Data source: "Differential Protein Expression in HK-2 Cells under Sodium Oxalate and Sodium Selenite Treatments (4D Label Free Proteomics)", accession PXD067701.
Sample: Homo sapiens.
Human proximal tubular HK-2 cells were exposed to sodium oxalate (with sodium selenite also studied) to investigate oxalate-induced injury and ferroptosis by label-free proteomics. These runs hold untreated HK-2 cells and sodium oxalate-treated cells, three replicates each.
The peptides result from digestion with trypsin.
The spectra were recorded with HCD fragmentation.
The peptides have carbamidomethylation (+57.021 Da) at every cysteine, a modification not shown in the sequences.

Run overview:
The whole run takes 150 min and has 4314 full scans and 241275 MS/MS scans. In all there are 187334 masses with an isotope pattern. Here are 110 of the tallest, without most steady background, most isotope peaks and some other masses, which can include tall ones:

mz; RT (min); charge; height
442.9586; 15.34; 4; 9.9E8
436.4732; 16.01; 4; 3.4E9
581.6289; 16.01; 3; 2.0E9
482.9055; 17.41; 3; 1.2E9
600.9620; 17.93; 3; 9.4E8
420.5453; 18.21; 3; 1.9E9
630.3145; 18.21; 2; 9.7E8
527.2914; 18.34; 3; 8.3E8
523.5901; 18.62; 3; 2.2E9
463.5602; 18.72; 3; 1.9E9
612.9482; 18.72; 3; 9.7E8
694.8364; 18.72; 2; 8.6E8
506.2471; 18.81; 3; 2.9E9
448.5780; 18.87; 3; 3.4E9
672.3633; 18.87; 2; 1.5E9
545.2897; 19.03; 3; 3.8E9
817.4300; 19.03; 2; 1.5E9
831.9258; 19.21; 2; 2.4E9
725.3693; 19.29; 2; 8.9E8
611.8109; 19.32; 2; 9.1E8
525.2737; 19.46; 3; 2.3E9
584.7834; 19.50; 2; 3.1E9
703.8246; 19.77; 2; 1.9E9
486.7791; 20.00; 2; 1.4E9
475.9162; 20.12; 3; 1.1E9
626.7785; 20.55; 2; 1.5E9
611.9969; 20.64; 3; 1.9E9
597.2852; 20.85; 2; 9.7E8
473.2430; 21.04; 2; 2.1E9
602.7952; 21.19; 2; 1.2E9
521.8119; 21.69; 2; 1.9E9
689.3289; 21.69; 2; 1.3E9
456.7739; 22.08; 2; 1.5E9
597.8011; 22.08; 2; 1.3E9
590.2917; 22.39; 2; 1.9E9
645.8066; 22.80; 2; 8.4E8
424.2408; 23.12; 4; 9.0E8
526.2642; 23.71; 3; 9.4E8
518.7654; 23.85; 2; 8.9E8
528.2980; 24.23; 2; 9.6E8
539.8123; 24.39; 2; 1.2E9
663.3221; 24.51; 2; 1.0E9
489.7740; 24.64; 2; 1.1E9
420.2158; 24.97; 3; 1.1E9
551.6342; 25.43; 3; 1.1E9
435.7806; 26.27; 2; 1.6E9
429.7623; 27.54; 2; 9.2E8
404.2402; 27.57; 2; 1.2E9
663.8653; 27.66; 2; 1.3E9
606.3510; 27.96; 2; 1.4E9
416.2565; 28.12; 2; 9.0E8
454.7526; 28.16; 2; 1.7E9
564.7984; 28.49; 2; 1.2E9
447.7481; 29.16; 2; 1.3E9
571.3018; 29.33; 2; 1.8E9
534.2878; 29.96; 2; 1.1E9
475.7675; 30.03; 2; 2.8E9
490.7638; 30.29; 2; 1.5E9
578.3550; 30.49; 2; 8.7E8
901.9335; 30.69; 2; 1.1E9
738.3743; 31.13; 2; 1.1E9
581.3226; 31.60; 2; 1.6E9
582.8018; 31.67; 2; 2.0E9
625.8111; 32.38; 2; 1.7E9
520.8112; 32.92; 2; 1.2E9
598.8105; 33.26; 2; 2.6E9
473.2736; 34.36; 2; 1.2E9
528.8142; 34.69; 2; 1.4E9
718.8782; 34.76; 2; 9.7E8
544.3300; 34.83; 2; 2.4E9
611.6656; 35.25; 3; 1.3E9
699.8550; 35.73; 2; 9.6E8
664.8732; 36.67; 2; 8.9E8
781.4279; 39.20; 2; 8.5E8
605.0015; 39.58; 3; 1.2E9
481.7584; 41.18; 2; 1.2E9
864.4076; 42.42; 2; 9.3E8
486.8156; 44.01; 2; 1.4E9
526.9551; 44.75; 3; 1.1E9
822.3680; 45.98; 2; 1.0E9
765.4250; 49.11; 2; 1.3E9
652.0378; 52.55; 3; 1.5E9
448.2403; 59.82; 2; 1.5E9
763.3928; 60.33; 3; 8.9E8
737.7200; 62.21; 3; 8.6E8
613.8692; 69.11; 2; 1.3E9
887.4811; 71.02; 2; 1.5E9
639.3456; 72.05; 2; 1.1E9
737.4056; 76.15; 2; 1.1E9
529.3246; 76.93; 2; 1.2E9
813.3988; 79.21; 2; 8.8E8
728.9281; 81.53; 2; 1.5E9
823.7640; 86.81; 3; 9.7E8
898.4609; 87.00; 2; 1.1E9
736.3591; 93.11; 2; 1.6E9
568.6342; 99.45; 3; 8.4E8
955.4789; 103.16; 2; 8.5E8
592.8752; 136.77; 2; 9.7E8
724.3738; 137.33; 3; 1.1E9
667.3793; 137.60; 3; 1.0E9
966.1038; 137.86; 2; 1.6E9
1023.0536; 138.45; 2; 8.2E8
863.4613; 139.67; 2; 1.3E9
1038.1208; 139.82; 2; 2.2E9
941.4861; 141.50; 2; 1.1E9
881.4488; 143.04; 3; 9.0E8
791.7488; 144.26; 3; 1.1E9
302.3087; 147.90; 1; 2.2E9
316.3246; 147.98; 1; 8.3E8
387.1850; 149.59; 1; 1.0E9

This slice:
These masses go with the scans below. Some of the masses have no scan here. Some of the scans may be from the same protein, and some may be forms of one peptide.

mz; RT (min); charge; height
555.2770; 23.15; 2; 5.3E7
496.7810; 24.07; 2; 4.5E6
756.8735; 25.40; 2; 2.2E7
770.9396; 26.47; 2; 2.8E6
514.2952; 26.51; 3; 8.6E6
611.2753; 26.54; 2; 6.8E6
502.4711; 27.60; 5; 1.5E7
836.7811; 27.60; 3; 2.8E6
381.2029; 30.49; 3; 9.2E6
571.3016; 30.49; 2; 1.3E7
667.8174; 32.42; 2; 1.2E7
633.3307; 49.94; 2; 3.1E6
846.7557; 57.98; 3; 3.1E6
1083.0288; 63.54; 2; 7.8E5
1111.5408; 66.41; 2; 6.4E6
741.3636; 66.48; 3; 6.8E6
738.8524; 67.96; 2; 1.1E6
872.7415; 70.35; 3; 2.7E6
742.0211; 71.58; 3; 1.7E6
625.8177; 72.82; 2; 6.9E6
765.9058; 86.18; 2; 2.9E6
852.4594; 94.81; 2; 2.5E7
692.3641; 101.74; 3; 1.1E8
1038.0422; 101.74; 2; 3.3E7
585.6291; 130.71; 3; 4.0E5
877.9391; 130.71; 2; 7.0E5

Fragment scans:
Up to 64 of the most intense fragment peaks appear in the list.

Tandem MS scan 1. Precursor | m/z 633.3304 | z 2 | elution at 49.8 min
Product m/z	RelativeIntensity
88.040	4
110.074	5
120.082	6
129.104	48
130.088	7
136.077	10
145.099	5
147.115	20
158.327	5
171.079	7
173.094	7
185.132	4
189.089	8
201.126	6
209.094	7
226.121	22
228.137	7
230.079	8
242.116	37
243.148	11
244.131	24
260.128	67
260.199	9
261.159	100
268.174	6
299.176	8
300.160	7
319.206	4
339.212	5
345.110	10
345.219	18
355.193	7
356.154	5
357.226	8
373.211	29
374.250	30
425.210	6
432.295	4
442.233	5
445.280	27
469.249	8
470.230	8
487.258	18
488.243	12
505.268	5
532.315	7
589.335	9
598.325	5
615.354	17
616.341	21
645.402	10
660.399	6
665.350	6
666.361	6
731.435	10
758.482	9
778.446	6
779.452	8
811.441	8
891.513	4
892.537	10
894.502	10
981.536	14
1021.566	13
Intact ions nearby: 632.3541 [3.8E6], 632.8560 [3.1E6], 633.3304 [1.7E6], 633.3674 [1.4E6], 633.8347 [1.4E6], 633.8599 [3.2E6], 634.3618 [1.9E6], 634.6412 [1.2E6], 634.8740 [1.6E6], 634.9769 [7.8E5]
Fragment assignments:
y1 +K 147.115
y2 +I 260.199
y6 645.402
y7 +I 758.482
b2 +DN 230.079
b3 +D 345.110
y1-H2O 129.104
y1-NH3 130.088
a1 88.040
immonium Y 136.077
Best match: DNDYINASLIK
Match confidence: 85%
Source protein: Tyrosine-protein phosphatase non-receptor type 1 (PTPN1, P18031)

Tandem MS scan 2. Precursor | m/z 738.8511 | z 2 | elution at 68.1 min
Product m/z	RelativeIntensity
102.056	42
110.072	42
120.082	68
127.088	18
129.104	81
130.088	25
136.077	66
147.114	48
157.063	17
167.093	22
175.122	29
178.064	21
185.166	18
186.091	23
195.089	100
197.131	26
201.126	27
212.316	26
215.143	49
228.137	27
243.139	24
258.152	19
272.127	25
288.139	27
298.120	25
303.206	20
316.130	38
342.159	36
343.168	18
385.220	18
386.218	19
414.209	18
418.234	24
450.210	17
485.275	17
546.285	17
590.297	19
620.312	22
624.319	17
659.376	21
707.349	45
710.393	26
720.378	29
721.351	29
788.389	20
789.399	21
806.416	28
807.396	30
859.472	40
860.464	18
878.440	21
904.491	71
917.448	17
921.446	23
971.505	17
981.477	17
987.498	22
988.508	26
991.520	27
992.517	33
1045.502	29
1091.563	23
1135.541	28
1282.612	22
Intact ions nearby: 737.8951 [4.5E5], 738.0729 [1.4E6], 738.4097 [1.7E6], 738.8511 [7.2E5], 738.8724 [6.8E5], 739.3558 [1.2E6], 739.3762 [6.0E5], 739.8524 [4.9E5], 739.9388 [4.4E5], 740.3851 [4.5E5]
Fragment assignments:
y1 +K 147.114
y4 +WEQ 590.297
y8 1135.541
y9 +F 1282.612
b2 +GH 195.089
b3 +F 342.159
y1-H2O 129.104
y1-NH3 130.088
y2-NH3 258.152
a2 167.093
immonium E 102.056
immonium H 110.072
immonium F 120.082
Best match: GHFWEMVWEQK
Match confidence: 55%
Source protein: Tyrosine-protein phosphatase non-receptor type 1 (PTPN1, P18031), if the peptide is right

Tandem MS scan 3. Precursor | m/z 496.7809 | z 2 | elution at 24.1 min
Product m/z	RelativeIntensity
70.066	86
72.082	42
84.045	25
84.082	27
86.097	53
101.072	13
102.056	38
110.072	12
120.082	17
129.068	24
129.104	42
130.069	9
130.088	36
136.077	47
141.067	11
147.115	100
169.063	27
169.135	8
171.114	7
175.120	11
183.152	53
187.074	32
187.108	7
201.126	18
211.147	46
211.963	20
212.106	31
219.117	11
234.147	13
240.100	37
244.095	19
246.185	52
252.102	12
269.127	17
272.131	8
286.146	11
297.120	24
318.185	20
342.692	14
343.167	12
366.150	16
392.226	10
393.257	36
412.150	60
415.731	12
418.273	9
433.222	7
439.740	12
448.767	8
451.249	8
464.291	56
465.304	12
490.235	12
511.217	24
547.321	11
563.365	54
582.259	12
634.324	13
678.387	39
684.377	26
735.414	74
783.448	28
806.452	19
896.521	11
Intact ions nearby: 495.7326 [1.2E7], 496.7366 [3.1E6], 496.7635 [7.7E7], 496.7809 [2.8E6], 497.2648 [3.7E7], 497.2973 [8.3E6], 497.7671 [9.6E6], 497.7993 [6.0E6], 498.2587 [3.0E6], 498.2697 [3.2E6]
Fragment assignments:
y1 +K 147.115
y2 +V 246.185
y3 +F 393.257
y4 +A 464.291
y5 +V 563.365
y6 +D 678.387
y7 +G 735.414
y1-H2O 129.104
y1-NH3 130.088
a1 102.056
internal DVA 286.146
internal VAF 318.185
internal GDVA 343.167
immonium V 72.082
immonium E-H2O 84.045
immonium K-NH3 84.082
immonium F 120.082
Best match: EKGDVAFVK
Match confidence: 99%
Source protein: Serotransferrin (TF, Q29443, Bos taurus), a common contaminant

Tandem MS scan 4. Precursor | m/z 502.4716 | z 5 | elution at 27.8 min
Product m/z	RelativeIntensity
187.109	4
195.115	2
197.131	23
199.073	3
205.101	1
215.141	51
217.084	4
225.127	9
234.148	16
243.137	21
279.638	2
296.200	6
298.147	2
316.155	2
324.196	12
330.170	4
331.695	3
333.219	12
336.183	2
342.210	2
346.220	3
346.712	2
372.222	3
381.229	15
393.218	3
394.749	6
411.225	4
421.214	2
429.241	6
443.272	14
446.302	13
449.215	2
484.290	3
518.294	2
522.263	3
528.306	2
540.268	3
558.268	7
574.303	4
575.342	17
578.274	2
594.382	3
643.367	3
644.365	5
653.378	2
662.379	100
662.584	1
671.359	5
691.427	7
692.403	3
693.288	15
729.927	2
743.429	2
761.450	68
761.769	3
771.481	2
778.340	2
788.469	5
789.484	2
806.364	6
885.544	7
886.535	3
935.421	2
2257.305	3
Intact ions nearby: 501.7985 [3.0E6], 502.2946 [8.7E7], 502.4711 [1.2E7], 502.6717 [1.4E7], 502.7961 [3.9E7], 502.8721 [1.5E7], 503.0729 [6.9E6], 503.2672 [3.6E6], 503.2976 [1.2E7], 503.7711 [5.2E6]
Fragment assignments:
y5 594.382
y6 +P 691.427
y6 2+ 346.220
y7 +P 788.469
y7 2+ 394.749
y8 +P 885.544
y8 2+ 443.272
y13 2+ 729.927
b2 +EL 243.137
b3 +S 330.170
y3-NH3 324.196
b2-H2O 225.127
b4-H2O 449.215
b5-H2O 578.274
b6-H2O 693.288
b7-H2O 806.364
b8-H2O 935.421
a2 215.141
internal EPPP 421.214
internal PPEHI 574.303
internal PPPEHI 671.359
Best match: ELSHEDLEPPPEHIPPPPRPPK
Match confidence: 90%
Source protein: Tyrosine-protein phosphatase non-receptor type 1 (PTPN1, P18031)

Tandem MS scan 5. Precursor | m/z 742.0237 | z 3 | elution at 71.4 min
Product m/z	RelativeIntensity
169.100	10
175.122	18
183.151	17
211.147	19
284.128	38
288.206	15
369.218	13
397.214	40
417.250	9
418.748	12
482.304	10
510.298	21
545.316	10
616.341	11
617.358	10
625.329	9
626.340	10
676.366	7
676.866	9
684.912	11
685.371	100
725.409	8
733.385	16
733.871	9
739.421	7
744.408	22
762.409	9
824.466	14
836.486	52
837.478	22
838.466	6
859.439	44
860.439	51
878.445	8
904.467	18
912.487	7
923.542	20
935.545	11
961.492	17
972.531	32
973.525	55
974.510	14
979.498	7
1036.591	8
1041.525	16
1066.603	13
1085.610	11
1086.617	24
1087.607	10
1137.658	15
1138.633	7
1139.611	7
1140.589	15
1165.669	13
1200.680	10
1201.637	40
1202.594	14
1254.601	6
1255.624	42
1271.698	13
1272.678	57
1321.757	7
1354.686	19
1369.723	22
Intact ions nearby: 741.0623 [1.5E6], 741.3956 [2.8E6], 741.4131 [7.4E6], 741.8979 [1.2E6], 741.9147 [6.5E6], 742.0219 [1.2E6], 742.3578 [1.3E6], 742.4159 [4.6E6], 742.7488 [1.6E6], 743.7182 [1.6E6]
Fragment assignments:
y1 +R 175.122
y7 739.421
y8 +P 836.486
y8 2+ 418.748
y9 +V 935.545
y10 +M 1066.603
y11 +A 1137.658
y12-NH3 2+ 617.358
Best match: DDYQECYLAMVPSHAVVAR
Match confidence: 65%
Source protein: Serotransferrin (TF, Q29443, Bos taurus), a common contaminant, if the peptide is right

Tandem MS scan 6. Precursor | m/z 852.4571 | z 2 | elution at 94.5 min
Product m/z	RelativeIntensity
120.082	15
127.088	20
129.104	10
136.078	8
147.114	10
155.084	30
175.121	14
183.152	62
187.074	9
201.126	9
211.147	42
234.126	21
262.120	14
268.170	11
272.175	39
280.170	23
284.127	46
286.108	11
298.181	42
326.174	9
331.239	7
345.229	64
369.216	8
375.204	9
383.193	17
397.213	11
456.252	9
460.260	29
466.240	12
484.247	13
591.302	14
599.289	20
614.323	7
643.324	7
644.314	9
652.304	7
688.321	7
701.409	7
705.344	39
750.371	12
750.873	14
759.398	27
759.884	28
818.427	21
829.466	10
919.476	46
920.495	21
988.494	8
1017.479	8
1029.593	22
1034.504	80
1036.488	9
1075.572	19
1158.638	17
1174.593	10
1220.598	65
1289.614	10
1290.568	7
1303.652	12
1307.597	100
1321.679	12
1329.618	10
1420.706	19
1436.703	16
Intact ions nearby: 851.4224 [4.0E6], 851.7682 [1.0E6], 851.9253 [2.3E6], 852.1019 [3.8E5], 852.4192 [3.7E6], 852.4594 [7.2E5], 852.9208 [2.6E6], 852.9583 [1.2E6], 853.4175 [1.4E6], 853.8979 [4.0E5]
Fragment assignments:
y1 +K 147.114
y3 +AL 331.239
y6 +QEL 701.409
y7 +Q 829.466
y9 +SL 1029.593
y10 +E 1158.638
y11 +Y 1321.679
y12 +D 1436.703
b2 +GP 155.084
b3 +L 268.170
b4 +D 383.193
y1-H2O 129.104
a2 127.088
immonium Y 136.078
Best match: GPLDYESLQQELALK
Match confidence: 85%
Source protein: Isoform 3 of Glutaminase kidney isoform, mitochondrial (GLS, O94925-3)

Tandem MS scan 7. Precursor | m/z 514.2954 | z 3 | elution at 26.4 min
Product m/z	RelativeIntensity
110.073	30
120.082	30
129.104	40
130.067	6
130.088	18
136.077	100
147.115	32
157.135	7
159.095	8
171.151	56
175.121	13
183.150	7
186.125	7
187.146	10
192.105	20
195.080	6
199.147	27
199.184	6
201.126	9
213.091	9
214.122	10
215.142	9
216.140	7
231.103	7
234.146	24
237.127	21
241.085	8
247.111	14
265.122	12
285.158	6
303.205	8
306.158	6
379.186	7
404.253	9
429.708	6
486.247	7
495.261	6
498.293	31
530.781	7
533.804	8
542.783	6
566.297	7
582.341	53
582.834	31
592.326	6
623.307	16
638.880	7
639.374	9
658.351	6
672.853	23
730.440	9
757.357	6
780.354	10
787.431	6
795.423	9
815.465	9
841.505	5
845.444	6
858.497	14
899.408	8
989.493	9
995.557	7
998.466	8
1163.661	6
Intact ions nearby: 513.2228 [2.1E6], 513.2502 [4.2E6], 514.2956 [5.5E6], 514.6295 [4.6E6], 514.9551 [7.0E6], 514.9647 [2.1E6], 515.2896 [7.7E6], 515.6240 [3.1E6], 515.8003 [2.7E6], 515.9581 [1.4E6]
Fragment assignments:
y1 +K 147.115
y3 +GV 303.205
y4 +T 404.253
y7 +NLV 730.440
y8 +Q 858.497
y9 +H 995.557
y9 2+ 498.293
y10 2+ +A 533.804
y11 +P 1163.661
y11 2+ 582.341
y12 2+ +I 638.880
b2 +YT 265.122
y1-H2O 129.104
y1-NH3 130.088
b2-H2O 247.111
a2 237.127
internal TI-CO 187.146
internal VT 201.126
internal TI 215.142
internal PAH 306.158
immonium H 110.073
immonium Y 136.077
Best match: YTIPAHQNLVTGVK
Match confidence: 99%
Source protein: U4/U6 small nuclear ribonucleoprotein Prp4 (PRPF4, O43172)

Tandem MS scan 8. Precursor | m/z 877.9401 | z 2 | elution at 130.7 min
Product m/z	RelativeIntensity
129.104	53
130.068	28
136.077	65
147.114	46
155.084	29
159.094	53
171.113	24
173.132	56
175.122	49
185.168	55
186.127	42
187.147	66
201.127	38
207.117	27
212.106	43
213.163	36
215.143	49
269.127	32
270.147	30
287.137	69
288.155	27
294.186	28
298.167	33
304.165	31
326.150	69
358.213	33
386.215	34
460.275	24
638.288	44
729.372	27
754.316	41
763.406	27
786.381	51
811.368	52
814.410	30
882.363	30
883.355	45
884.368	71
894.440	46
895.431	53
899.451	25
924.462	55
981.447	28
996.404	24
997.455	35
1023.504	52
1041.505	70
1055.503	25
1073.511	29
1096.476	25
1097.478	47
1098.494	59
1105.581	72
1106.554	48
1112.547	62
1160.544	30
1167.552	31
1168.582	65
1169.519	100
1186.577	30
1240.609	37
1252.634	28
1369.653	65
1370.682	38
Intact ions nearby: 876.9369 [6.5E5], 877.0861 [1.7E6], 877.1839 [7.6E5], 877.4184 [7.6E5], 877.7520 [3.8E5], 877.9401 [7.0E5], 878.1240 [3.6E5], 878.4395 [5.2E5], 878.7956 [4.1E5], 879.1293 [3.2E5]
Fragment assignments:
y1 +K 147.114
y4 +AEI 460.275
y7 +TMA 763.406
y8 +M 894.440
y9 +F 1041.505
y10 +A 1112.547
y11 +Q 1240.609
y12 +E 1369.653
b3 +ATN 287.137
y9-H2O 1023.504
b2-H2O 155.084
b3-H2O 269.127
Best match: ATNVEQAFMTMAAEIK
Match confidence: 99%
Source protein: Ras-related protein Rab-1B (RAB1B, Q9H0U4) (or a close relative)

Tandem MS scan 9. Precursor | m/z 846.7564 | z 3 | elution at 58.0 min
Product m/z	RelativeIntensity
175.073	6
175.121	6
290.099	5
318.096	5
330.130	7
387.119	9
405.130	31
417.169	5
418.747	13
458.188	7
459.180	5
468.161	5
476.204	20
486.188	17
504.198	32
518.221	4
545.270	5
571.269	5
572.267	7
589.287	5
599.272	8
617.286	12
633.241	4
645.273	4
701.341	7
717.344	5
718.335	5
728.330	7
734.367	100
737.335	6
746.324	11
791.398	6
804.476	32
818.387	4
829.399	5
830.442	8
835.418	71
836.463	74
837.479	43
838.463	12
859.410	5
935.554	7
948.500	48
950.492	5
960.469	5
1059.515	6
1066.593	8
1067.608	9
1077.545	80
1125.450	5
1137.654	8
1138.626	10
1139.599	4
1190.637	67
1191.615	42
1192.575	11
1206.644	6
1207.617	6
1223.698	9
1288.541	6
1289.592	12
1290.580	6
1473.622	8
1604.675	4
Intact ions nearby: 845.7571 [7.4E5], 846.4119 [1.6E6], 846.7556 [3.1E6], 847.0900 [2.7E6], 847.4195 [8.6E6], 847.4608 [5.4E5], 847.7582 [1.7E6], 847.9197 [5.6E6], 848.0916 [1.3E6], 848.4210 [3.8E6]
Fragment assignments:
y1 +R 175.121
y8 836.463
y8 2+ 418.747
y9 +V 935.554
y10 +M 1066.593
b5 545.270
b9 1125.450
b10 +Y 1288.541
b7-H2O 818.387
b12-NH3 2+ 728.330
Best match: KSVDDYQECYLAMVPSHAVVAR
Match confidence: 90%
Source protein: Serotransferrin (TF, Q29443, Bos taurus), a common contaminant

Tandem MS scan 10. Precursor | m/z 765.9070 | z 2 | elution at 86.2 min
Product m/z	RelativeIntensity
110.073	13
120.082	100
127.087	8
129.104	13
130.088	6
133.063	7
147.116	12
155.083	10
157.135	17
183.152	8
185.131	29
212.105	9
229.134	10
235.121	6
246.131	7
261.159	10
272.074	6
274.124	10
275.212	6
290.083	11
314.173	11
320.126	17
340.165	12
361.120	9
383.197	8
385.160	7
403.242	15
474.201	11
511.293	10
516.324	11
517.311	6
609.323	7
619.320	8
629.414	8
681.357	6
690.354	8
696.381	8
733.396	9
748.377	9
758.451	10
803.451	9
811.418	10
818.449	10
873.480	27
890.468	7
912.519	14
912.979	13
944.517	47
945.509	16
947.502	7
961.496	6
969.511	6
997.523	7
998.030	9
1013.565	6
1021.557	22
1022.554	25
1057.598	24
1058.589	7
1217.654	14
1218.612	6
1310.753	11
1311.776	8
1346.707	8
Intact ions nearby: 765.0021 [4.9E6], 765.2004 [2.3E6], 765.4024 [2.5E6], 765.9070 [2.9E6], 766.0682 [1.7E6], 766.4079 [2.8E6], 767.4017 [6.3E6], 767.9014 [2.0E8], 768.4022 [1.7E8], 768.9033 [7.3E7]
Fragment assignments:
y1 +K 147.116
y4 +NAA 403.242
y5 +I 516.324
y6 +L 629.414
y7 +E 758.451
y8 +D 873.480
y9 +A 944.517
y10 +L 1057.598
y11 +C 1217.654
y11 2+ 609.323
b2 +IA 185.131
b3 +E 314.173
b4 +C 474.201
y1-H2O 129.104
y1-NH3 130.088
a2 157.135
internal AEC 361.120
Best match: IAECLADELINAAK
Match confidence: 99%
Source protein: Small ribosomal subunit protein uS7 (RPS5, P46782)

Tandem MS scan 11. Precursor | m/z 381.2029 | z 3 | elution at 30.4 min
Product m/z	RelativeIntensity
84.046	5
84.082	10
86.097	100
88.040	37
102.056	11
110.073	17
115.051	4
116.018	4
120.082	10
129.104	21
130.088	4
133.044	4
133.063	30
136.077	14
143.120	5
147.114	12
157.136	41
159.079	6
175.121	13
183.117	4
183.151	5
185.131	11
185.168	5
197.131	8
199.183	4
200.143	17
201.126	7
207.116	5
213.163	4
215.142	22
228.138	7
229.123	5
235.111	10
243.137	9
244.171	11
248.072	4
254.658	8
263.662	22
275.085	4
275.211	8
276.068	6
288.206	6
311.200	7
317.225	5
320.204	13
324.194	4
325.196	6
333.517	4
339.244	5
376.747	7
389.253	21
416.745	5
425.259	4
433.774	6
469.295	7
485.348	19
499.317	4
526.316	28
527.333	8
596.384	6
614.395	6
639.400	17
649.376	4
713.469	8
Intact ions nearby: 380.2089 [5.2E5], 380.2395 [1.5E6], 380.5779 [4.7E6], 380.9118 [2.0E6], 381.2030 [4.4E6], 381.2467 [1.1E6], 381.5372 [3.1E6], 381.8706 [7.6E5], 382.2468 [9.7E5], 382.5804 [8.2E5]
Fragment assignments:
y1 +R 175.121
y2 +L 288.206
y3 +T 389.253
y4 +H 526.316
y4 2+ 263.662
y5 +L 639.400
y5 2+ 320.204
y6 2+ +L 376.747
b2 +DC 276.068
y4-H2O 2+ 254.658
y5-H2O 2+ 311.200
y7-NH3 2+ 425.259
a1 88.040
a2 248.072
internal TL-H2O 197.131
internal NL-CO 200.143
internal TL 215.142
internal NL 228.138
internal CN 275.085
immonium L/I 86.097
immonium H 110.073
immonium C(cam) 133.044
Best match: DCNLLHTLR
Match confidence: 99%
Source protein: U4/U6 small nuclear ribonucleoprotein Prp4 (PRPF4, O43172)

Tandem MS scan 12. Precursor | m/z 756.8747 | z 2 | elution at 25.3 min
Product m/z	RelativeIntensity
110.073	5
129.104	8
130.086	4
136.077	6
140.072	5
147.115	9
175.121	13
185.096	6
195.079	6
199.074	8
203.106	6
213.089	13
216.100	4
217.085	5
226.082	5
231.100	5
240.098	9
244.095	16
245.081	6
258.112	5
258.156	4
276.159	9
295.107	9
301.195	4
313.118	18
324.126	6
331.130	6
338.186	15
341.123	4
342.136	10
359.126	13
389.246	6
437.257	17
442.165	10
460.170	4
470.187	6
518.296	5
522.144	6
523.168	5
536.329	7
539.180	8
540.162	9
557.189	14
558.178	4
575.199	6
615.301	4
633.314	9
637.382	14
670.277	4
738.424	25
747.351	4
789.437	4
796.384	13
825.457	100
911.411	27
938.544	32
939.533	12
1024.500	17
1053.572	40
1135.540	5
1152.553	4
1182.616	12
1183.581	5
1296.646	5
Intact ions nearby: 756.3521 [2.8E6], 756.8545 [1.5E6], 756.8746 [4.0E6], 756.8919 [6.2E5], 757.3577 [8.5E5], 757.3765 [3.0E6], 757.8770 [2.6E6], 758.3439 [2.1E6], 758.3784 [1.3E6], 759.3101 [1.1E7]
Fragment assignments:
y1 +R 175.121
y2 +Y 338.186
y3 +V 437.257
y4 +V 536.329
y6 +TT 738.424
y7 +S 825.457
y8 +I 938.544
y9 +D 1053.572
y10 +E 1182.616
b2 +ES 217.085
b3 +N 331.130
b4 +E 460.170
b5 +D 575.199
b2-H2O 199.074
b3-H2O 313.118
b4-H2O 442.165
b5-H2O 557.189
b5-NH3 558.178
b6-H2O 670.277
internal TT-H2O 185.096
internal TT 203.106
internal NE-CO 216.100
internal NE 244.095
internal ED 245.081
internal NED 359.126
immonium Y 136.077
Best match: ESNEDISTTVVYR
Match confidence: 99%
Source protein: Isoform 3 of Glutaminase kidney isoform, mitochondrial (GLS, O94925-3)

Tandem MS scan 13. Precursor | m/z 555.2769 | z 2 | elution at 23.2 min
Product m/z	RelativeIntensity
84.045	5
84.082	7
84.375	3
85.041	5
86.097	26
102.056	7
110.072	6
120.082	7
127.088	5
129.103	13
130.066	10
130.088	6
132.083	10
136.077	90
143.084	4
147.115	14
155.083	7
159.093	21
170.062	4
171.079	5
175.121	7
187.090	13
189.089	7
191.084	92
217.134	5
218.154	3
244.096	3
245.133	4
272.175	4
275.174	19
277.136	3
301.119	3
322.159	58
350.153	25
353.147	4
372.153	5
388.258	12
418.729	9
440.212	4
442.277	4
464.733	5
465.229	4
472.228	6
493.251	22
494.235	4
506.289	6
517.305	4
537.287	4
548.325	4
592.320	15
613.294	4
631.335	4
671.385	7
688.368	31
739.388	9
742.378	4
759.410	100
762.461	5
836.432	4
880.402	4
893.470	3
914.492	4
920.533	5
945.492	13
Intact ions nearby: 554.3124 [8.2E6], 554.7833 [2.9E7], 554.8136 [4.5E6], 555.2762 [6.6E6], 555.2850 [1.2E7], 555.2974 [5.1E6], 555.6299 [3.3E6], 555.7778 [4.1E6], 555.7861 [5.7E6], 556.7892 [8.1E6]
Fragment assignments:
y1 +K 147.115
y4 +SCV 493.251
y5 +V 592.320
y6 +F 739.388
y7 +P 836.432
y7 2+ 418.729
y8 +G 893.470
y1-H2O 129.103
y1-NH3 130.088
b4-H2O 353.147
a1 102.056
a2 189.089
immonium E-H2O 84.045
immonium K-NH3 84.082
immonium F 120.082
Best match: ESGPFVSCVK
Match confidence: 90%
Source protein: Serotransferrin (TF, Q29443, Bos taurus), a common contaminant

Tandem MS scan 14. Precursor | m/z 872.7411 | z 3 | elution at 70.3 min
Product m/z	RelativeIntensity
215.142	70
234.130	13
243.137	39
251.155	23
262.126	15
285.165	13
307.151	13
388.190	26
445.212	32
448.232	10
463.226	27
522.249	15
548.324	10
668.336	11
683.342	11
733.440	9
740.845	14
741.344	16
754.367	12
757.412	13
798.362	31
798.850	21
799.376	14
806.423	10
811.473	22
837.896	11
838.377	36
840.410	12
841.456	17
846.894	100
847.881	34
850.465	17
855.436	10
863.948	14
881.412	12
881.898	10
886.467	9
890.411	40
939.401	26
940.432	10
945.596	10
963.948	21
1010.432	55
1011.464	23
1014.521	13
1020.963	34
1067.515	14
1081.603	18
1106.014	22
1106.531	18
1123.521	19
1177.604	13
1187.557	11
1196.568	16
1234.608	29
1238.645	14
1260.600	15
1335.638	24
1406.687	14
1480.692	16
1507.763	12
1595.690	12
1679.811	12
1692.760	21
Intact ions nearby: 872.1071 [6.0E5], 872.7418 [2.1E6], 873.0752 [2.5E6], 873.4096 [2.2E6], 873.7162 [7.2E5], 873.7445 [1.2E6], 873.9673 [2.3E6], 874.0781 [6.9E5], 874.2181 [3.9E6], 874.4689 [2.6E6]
Fragment assignments:
y2 +CK 307.151
y4 +NT 522.249
y9 939.401
y10 +A 1010.432
y11 +I 1123.521
y12 +H 1260.600
y14 +GY 1480.692
y14 2+ 740.845
y15 +N[Deamidated] 1595.690
y15 2+ 798.362
y16 +P 1692.760
y16 2+ 846.894
y17 2+ +S 890.411
y18 2+ +F 963.948
y19 2+ +N 1020.963
y21 2+ +GI 1106.014
y22 2+ +Y 1187.557
b2 +EI 243.137
b4 +YG 463.226
y16-NH3 2+ 838.377
y17-NH3 2+ 881.898
b3-H2O 388.190
b4-H2O 445.212
b16-NH3 2+ 881.412
a2 215.142
y14 2+ isotope 741.344
Best match: EIYGINFSPN[Deamidated]GYHIATGSGDNTCK
Match confidence: 90%
Source protein: U4/U6 small nuclear ribonucleoprotein Prp4 (PRPF4, O43172)

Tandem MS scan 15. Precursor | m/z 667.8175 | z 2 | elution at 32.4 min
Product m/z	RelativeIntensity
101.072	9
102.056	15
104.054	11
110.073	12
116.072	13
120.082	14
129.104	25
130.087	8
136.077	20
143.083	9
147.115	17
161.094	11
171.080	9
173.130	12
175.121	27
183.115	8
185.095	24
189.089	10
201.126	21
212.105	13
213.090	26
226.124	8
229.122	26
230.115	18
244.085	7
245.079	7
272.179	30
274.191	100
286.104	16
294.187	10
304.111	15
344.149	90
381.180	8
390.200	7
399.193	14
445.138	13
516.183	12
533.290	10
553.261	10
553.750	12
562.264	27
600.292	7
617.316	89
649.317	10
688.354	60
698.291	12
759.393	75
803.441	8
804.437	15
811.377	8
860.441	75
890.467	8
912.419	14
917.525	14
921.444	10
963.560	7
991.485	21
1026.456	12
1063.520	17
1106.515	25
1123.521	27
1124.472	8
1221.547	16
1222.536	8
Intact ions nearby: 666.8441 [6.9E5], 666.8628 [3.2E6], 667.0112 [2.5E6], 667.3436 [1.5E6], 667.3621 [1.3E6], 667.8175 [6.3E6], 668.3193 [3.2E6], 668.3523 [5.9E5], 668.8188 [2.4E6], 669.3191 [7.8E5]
Fragment assignments:
y1 +R 175.121
y2 +V 274.191
y5 +PMD 617.316
y6 +A 688.354
y7 +A 759.393
y8 +T 860.441
y9 +M 991.485
y10 +D 1106.515
y11 +D 1221.547
b2 +ID 229.122
b3 +D 344.149
y5-NH3 600.292
a2 201.126
internal AA 143.083
immonium M 104.054
Best match: IDDMTAAPMDVR
Match confidence: 99%
Source protein: Replication protein A 32 kDa subunit (RPA2, P15927)

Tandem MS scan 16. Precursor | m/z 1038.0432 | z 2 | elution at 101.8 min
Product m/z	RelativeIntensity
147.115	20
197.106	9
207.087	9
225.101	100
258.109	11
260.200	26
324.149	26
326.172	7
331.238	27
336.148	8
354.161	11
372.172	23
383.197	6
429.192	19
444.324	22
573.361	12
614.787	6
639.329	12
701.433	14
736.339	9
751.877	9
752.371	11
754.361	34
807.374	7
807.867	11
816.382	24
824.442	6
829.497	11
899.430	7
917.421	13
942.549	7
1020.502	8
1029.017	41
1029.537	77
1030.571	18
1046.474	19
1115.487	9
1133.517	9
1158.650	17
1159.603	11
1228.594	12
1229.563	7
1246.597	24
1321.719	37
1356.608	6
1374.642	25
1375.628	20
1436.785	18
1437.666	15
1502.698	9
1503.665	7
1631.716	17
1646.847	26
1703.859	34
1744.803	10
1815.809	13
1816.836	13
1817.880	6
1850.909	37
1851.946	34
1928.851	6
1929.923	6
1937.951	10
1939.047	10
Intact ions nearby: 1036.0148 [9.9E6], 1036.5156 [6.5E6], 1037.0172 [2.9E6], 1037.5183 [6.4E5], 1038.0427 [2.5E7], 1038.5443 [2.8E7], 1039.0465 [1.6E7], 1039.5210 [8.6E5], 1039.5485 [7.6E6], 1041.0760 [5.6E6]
Relative to scan 6, the neutral mass is about 371.17 Da heavier. Recurring here: scan 6's y1, y3 and y10. Moved by the same mass: that scan's b3 to 639.329 (b6 here), b4 to 754.361 (b7 here).
Fragment assignments:
y1 +K 147.115
y2 +L 260.200
y3 +A 331.238
y4 +L 444.324
y5 +E 573.361
y6 +Q 701.433
y7 +Q 829.497
y8 +L 942.549
y10 +ES 1158.650
y11 +Y 1321.719
y14 +PLD 1646.847
b2 +HS 225.101
b3 +F 372.172
b4 +G 429.192
b6 +PL 639.329
b7 +D 754.361
b8 +Y 917.421
b9 +E 1046.474
b10 +S 1133.517
b11 +L 1246.597
b12 +Q 1374.642
b13 +Q 1502.698
b14 +E 1631.716
b14 2+ 816.382
b15 +L 1744.803
b2-H2O 207.087
b3-H2O 354.161
b7-H2O 736.339
b10-H2O 1115.487
b11-H2O 1228.594
b11-H2O 2+ 614.787
b12-H2O 1356.608
b14-H2O 2+ 807.374
b14-NH3 2+ 807.867
b16-H2O 2+ 899.430
a2 197.106
parent-H2O 2+ 1029.017
parent-NH3 2+ 1029.537
internal PLD 326.172
internal GPLD 383.197
Best match: HSFGPLDYESLQQELALK
Match confidence: 99%
Source protein: Isoform 3 of Glutaminase kidney isoform, mitochondrial (GLS, O94925-3)

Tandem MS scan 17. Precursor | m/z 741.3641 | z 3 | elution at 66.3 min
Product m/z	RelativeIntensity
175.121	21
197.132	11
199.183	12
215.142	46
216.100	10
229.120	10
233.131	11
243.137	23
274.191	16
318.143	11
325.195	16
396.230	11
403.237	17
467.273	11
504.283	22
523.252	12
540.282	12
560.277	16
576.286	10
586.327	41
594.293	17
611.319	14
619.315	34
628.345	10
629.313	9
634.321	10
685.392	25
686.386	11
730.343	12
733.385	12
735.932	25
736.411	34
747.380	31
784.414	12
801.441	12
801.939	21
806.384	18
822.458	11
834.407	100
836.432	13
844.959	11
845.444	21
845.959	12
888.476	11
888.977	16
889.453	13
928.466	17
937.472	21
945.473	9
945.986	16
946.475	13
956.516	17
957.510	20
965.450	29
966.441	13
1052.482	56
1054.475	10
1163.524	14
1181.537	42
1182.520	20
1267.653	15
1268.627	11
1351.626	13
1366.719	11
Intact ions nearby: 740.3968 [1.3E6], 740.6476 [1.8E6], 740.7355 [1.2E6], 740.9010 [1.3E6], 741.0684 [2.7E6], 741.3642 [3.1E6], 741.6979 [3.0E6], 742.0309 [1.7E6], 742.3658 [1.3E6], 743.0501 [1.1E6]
Fragment assignments:
y1 +R 175.121
y2 +V 274.191
y3 +E 403.237
y4 +T 504.283
y5 +D 619.315
y6 +Q 747.380
y7 +S 834.407
y8 +M 965.450
y9 +S 1052.482
y10 +E 1181.537
y12 +GI 1351.626
y14 2+ +PY 806.384
b6 540.282
b7 +A 611.319
b10 +PYG 928.466
y6-NH3 730.343
y10-H2O 1163.524
b6-NH3 523.252
b7-NH3 594.293
internal PLNA 396.230
internal PYGIE 560.277
Best match: GSPLNAAPYGIESMSQDTEVR
Match confidence: 99%
Source protein: Tyrosine-protein phosphatase non-receptor type 1 (PTPN1, P18031)

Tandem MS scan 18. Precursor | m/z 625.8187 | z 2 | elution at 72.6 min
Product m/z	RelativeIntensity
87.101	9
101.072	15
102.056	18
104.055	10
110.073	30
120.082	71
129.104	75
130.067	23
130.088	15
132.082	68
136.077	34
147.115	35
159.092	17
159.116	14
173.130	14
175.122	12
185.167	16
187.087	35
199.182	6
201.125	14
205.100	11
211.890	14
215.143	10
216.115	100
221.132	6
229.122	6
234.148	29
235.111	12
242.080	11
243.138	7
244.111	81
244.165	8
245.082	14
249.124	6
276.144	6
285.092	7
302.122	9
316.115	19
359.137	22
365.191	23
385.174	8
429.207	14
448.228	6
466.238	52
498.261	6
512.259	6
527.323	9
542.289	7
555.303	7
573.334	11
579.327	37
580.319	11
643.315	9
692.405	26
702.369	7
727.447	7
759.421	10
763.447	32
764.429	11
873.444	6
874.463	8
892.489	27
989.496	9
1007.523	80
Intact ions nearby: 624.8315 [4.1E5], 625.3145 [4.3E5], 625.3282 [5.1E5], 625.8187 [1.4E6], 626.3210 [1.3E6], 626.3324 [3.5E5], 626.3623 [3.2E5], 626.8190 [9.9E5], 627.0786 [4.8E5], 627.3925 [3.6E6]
Fragment assignments:
y1 +K 147.115
y2 +S 234.148
y3 +M 365.191
y4 +T 466.238
y5 +L 579.327
y6 +L 692.405
y7 +A 763.447
y8 +E 892.489
y9 +D 1007.523
b2 +GW 244.111
b3 +D 359.137
y1-H2O 129.104
y1-NH3 130.088
y4-H2O 448.228
y9-H2O 989.496
a2 216.115
internal LT 215.143
internal DE 245.082
internal DEA 316.115
immonium E 102.056
immonium M 104.055
immonium W 159.092
Best match: GWDEALLTMSK
Match confidence: 99%
Source protein: Peptidyl-prolyl cis-trans isomerase FKBP3 (FKBP3, Q00688)

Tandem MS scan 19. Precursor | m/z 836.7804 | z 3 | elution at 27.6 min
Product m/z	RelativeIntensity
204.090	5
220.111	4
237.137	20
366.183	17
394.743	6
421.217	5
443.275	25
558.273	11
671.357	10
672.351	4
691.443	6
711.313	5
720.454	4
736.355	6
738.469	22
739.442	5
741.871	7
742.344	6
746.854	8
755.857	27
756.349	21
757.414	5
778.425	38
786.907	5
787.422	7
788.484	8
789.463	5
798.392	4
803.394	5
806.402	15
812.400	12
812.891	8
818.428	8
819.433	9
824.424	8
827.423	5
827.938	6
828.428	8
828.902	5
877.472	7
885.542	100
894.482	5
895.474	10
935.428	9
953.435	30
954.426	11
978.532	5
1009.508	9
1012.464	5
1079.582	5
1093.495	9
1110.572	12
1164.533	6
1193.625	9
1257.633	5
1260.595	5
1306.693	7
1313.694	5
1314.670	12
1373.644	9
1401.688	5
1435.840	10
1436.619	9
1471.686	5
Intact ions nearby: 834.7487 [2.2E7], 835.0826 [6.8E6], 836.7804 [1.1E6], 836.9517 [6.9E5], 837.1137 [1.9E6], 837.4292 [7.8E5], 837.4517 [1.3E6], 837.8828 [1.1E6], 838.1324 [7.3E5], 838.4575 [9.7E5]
Same neutral mass as scan 4, at another charge and at about the same time. Shared peaks include that scan's y6, y7, y7 2+, y8 and y8 2+.
Fragment assignments:
y6 691.443
y7 +P 788.484
y7 2+ 394.743
y8 +P 885.542
y8 2+ 443.275
b6 711.313
b8 +LE 953.435
b12 1373.644
b13 2+ +H 755.857
b14 2+ +I 812.400
b8-H2O 935.428
b13-H2O 2+ 746.854
b14-H2O 2+ 803.394
internal EPPP 421.217
internal PPPEH 558.273
internal PPPEHI 671.357
Best match: ELSHEDLEPPPEHIPPPPRPPK
Match confidence: 60%
Source protein: Tyrosine-protein phosphatase non-receptor type 1 (PTPN1, P18031), if the peptide is right

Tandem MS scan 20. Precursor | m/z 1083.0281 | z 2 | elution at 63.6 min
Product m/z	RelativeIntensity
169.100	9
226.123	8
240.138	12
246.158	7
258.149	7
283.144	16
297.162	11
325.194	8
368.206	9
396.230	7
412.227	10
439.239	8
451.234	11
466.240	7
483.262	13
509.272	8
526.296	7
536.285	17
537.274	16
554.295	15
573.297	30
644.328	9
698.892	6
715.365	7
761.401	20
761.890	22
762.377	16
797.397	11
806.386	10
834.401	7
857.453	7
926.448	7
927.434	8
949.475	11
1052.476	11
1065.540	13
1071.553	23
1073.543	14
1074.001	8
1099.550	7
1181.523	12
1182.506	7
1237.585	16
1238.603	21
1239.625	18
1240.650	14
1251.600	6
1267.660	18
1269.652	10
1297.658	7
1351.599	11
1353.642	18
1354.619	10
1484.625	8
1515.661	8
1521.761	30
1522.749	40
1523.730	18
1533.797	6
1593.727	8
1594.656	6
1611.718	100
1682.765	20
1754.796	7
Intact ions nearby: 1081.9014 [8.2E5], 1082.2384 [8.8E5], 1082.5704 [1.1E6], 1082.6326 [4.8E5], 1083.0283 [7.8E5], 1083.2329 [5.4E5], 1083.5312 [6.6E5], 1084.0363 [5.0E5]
Against scan 17, this peptide measures about 57.03 Da lighter. The peaks in common include scan 17's y7, y9, y10, y12 and y14 2+. Shifted by that mass: that scan's b6 to 483.262 (b5 here), b7 to 554.295 (b6 here).
Fragment assignments:
y7 834.401
y9 +SM 1052.476
y10 +E 1181.523
y12 +GI 1351.599
y14 +PY 1611.718
y14 2+ 806.386
y15 +A 1682.765
b4 412.227
b5 +A 483.262
b6 +A 554.295
y14-H2O 1593.727
b5-NH3 466.240
b6-H2O 536.285
b6-NH3 537.274
b8-NH3 797.397
parent-H2O 2+ 1074.001
internal AAP 240.138
internal PLNA 396.230
Best match: SPLNAAPYGIESMSQDTEVR
Match confidence: 90%
Source protein: Tyrosine-protein phosphatase non-receptor type 1 (PTPN1, P18031)

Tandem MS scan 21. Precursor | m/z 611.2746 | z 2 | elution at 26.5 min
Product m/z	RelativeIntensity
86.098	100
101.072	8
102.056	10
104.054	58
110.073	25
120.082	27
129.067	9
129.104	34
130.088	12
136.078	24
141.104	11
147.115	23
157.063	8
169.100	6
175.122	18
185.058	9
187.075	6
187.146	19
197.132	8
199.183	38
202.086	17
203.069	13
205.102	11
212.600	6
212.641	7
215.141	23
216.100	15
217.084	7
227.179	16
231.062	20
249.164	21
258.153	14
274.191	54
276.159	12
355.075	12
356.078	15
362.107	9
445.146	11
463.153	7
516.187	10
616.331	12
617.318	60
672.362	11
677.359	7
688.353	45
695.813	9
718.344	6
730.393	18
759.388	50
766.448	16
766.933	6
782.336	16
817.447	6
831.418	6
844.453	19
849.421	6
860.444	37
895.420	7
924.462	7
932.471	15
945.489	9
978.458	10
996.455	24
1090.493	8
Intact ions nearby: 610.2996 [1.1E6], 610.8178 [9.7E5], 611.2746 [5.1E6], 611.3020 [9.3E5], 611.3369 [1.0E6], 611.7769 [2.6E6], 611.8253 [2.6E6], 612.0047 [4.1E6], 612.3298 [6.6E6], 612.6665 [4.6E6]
Compared with scan 15, the neutral mass is about 113.09 Da lighter. The peaks in common include scan 15's y1, y2, y5, y6, y7 and y8. Moved by the same mass: that scan's b3 to 231.062 (b2 here).
Fragment assignments:
y1 +R 175.122
y2 +V 274.191
y5 +PMD 617.318
y6 +A 688.353
y7 +A 759.388
y8 +T 860.444
b2 +DD 231.062
b3 +M 362.107
b4 +T 463.153
b4-H2O 445.146
b5-H2O 516.187
a2 203.069
immonium M 104.054
Best match: DDMTAAPMDVR
Match confidence: 99%
Source protein: Replication protein A 32 kDa subunit (RPA2, P15927)

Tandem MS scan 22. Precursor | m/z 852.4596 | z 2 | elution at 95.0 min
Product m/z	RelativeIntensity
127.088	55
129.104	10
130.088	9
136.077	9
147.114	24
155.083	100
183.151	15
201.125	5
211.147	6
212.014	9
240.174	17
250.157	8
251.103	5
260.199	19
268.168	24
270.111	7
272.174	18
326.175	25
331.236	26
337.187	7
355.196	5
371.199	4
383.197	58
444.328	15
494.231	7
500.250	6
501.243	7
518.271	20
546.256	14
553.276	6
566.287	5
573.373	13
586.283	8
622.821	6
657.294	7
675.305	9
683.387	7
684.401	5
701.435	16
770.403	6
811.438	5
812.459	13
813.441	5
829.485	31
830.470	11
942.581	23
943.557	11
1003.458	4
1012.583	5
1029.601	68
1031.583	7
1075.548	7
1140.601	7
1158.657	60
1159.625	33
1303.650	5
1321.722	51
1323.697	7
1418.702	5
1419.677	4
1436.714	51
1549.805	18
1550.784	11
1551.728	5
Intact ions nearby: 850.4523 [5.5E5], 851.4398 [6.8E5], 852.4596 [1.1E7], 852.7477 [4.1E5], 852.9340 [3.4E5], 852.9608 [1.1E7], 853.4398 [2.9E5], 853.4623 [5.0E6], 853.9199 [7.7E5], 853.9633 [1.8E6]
Same precursor as scan 6 and at about the same time. Shared peaks include scan 6's b3, b4, y1, y3, y7, y9, y10 and y12.
Fragment assignments:
y1 +K 147.114
y2 +L 260.199
y3 +A 331.236
y4 +L 444.328
y5 +E 573.373
y6 +Q 701.435
y7 +Q 829.485
y8 +L 942.581
y9 +S 1029.601
y10 +E 1158.657
y11 +Y 1321.722
y12 +D 1436.714
y13 +L 1549.805
b2 +GP 155.083
b3 +L 268.168
b4 +D 383.197
b5 +Y 546.256
b6 +E 675.305
y1-H2O 129.104
y1-NH3 130.088
y6-NH3 684.401
y7-NH3 812.459
y9-NH3 1012.583
b3-H2O 250.157
b6-H2O 657.294
a2 127.088
a3 240.174
internal PL-CO 183.151
internal SL 201.125
internal PL 211.147
internal PLD 326.175
internal QEL 371.199
immonium Y 136.077
Best match: GPLDYESLQQELALK
Match confidence: 99%
Source protein: Isoform 3 of Glutaminase kidney isoform, mitochondrial (GLS, O94925-3)

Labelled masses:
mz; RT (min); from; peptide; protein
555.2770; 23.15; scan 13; ESGPFVSCVK; TF of Bos taurus, a contaminant
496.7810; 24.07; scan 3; EKGDVAFVK; TF of Bos taurus, a contaminant
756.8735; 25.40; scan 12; ESNEDISTTVVYR; GLS
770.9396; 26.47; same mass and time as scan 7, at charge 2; YTIPAHQNLVTGVK; PRPF4
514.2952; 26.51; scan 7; YTIPAHQNLVTGVK; PRPF4
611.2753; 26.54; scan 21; DDMTAAPMDVR; RPA2
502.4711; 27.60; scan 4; ELSHEDLEPPPEHIPPPPRPPK; PTPN1
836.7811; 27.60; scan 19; ELSHEDLEPPPEHIPPPPRPPK (uncertain); PTPN1, if the peptide is right
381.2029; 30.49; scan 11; DCNLLHTLR; PRPF4
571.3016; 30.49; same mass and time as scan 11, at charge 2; DCNLLHTLR; PRPF4
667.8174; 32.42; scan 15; IDDMTAAPMDVR; RPA2
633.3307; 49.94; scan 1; DNDYINASLIK; PTPN1
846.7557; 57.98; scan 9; KSVDDYQECYLAMVPSHAVVAR; TF of Bos taurus, a contaminant
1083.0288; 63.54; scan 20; SPLNAAPYGIESMSQDTEVR; PTPN1
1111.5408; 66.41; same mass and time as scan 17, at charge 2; GSPLNAAPYGIESMSQDTEVR; PTPN1
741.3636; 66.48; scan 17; GSPLNAAPYGIESMSQDTEVR; PTPN1
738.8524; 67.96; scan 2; GHFWEMVWEQK (uncertain); PTPN1, if the peptide is right
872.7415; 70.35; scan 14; EIYGINFSPN[Deamidated]GYHIATGSGDNTCK; PRPF4
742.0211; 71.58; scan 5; DDYQECYLAMVPSHAVVAR (uncertain); TF of Bos taurus, a contaminant, if the peptide is right
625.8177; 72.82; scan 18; GWDEALLTMSK; FKBP3
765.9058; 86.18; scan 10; IAECLADELINAAK; RPS5
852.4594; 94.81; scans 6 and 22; GPLDYESLQQELALK; GLS
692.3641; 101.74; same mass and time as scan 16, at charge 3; HSFGPLDYESLQQELALK; GLS
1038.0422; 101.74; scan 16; HSFGPLDYESLQQELALK; GLS
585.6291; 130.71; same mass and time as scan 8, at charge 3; ATNVEQAFMTMAAEIK; RAB1B (or a close relative)
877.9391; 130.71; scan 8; ATNVEQAFMTMAAEIK; RAB1B (or a close relative)

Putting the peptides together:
- Scans 1, 4, 17 and 20: 4 peptides of Tyrosine-protein phosphatase non-receptor type 1 (PTPN1, P18031). These scans cover residues 63-73, 293-314 and 351-371 of its 435 residues. Scans 2 and 19 may belong here too.
- Scans 3, 9 and 13: 3 peptides of Serotransferrin (TF, Q29443, Bos taurus), a common contaminant. These scans cover residues 50-59, 256-277 and 552-560 of its 704 residues. Scan 5 may belong here too.
- Scans 6, 12, 16 and 22: 3 peptides of Isoform 3 of Glutaminase kidney isoform, mitochondrial (GLS, O94925-3). These scans cover residues 551-568 and 578-590 of its 598 residues.
- Scans 7, 11 and 14: 3 peptides of U4/U6 small nuclear ribonucleoprotein Prp4 (PRPF4, O43172). These scans cover residues 262-270, 409-432 and 443-456 of its 522 residues.
- Scans 15 and 21: 2 peptides of Replication protein A 32 kDa subunit (RPA2, P15927). These scans cover residues 94-105 of its 270 residues.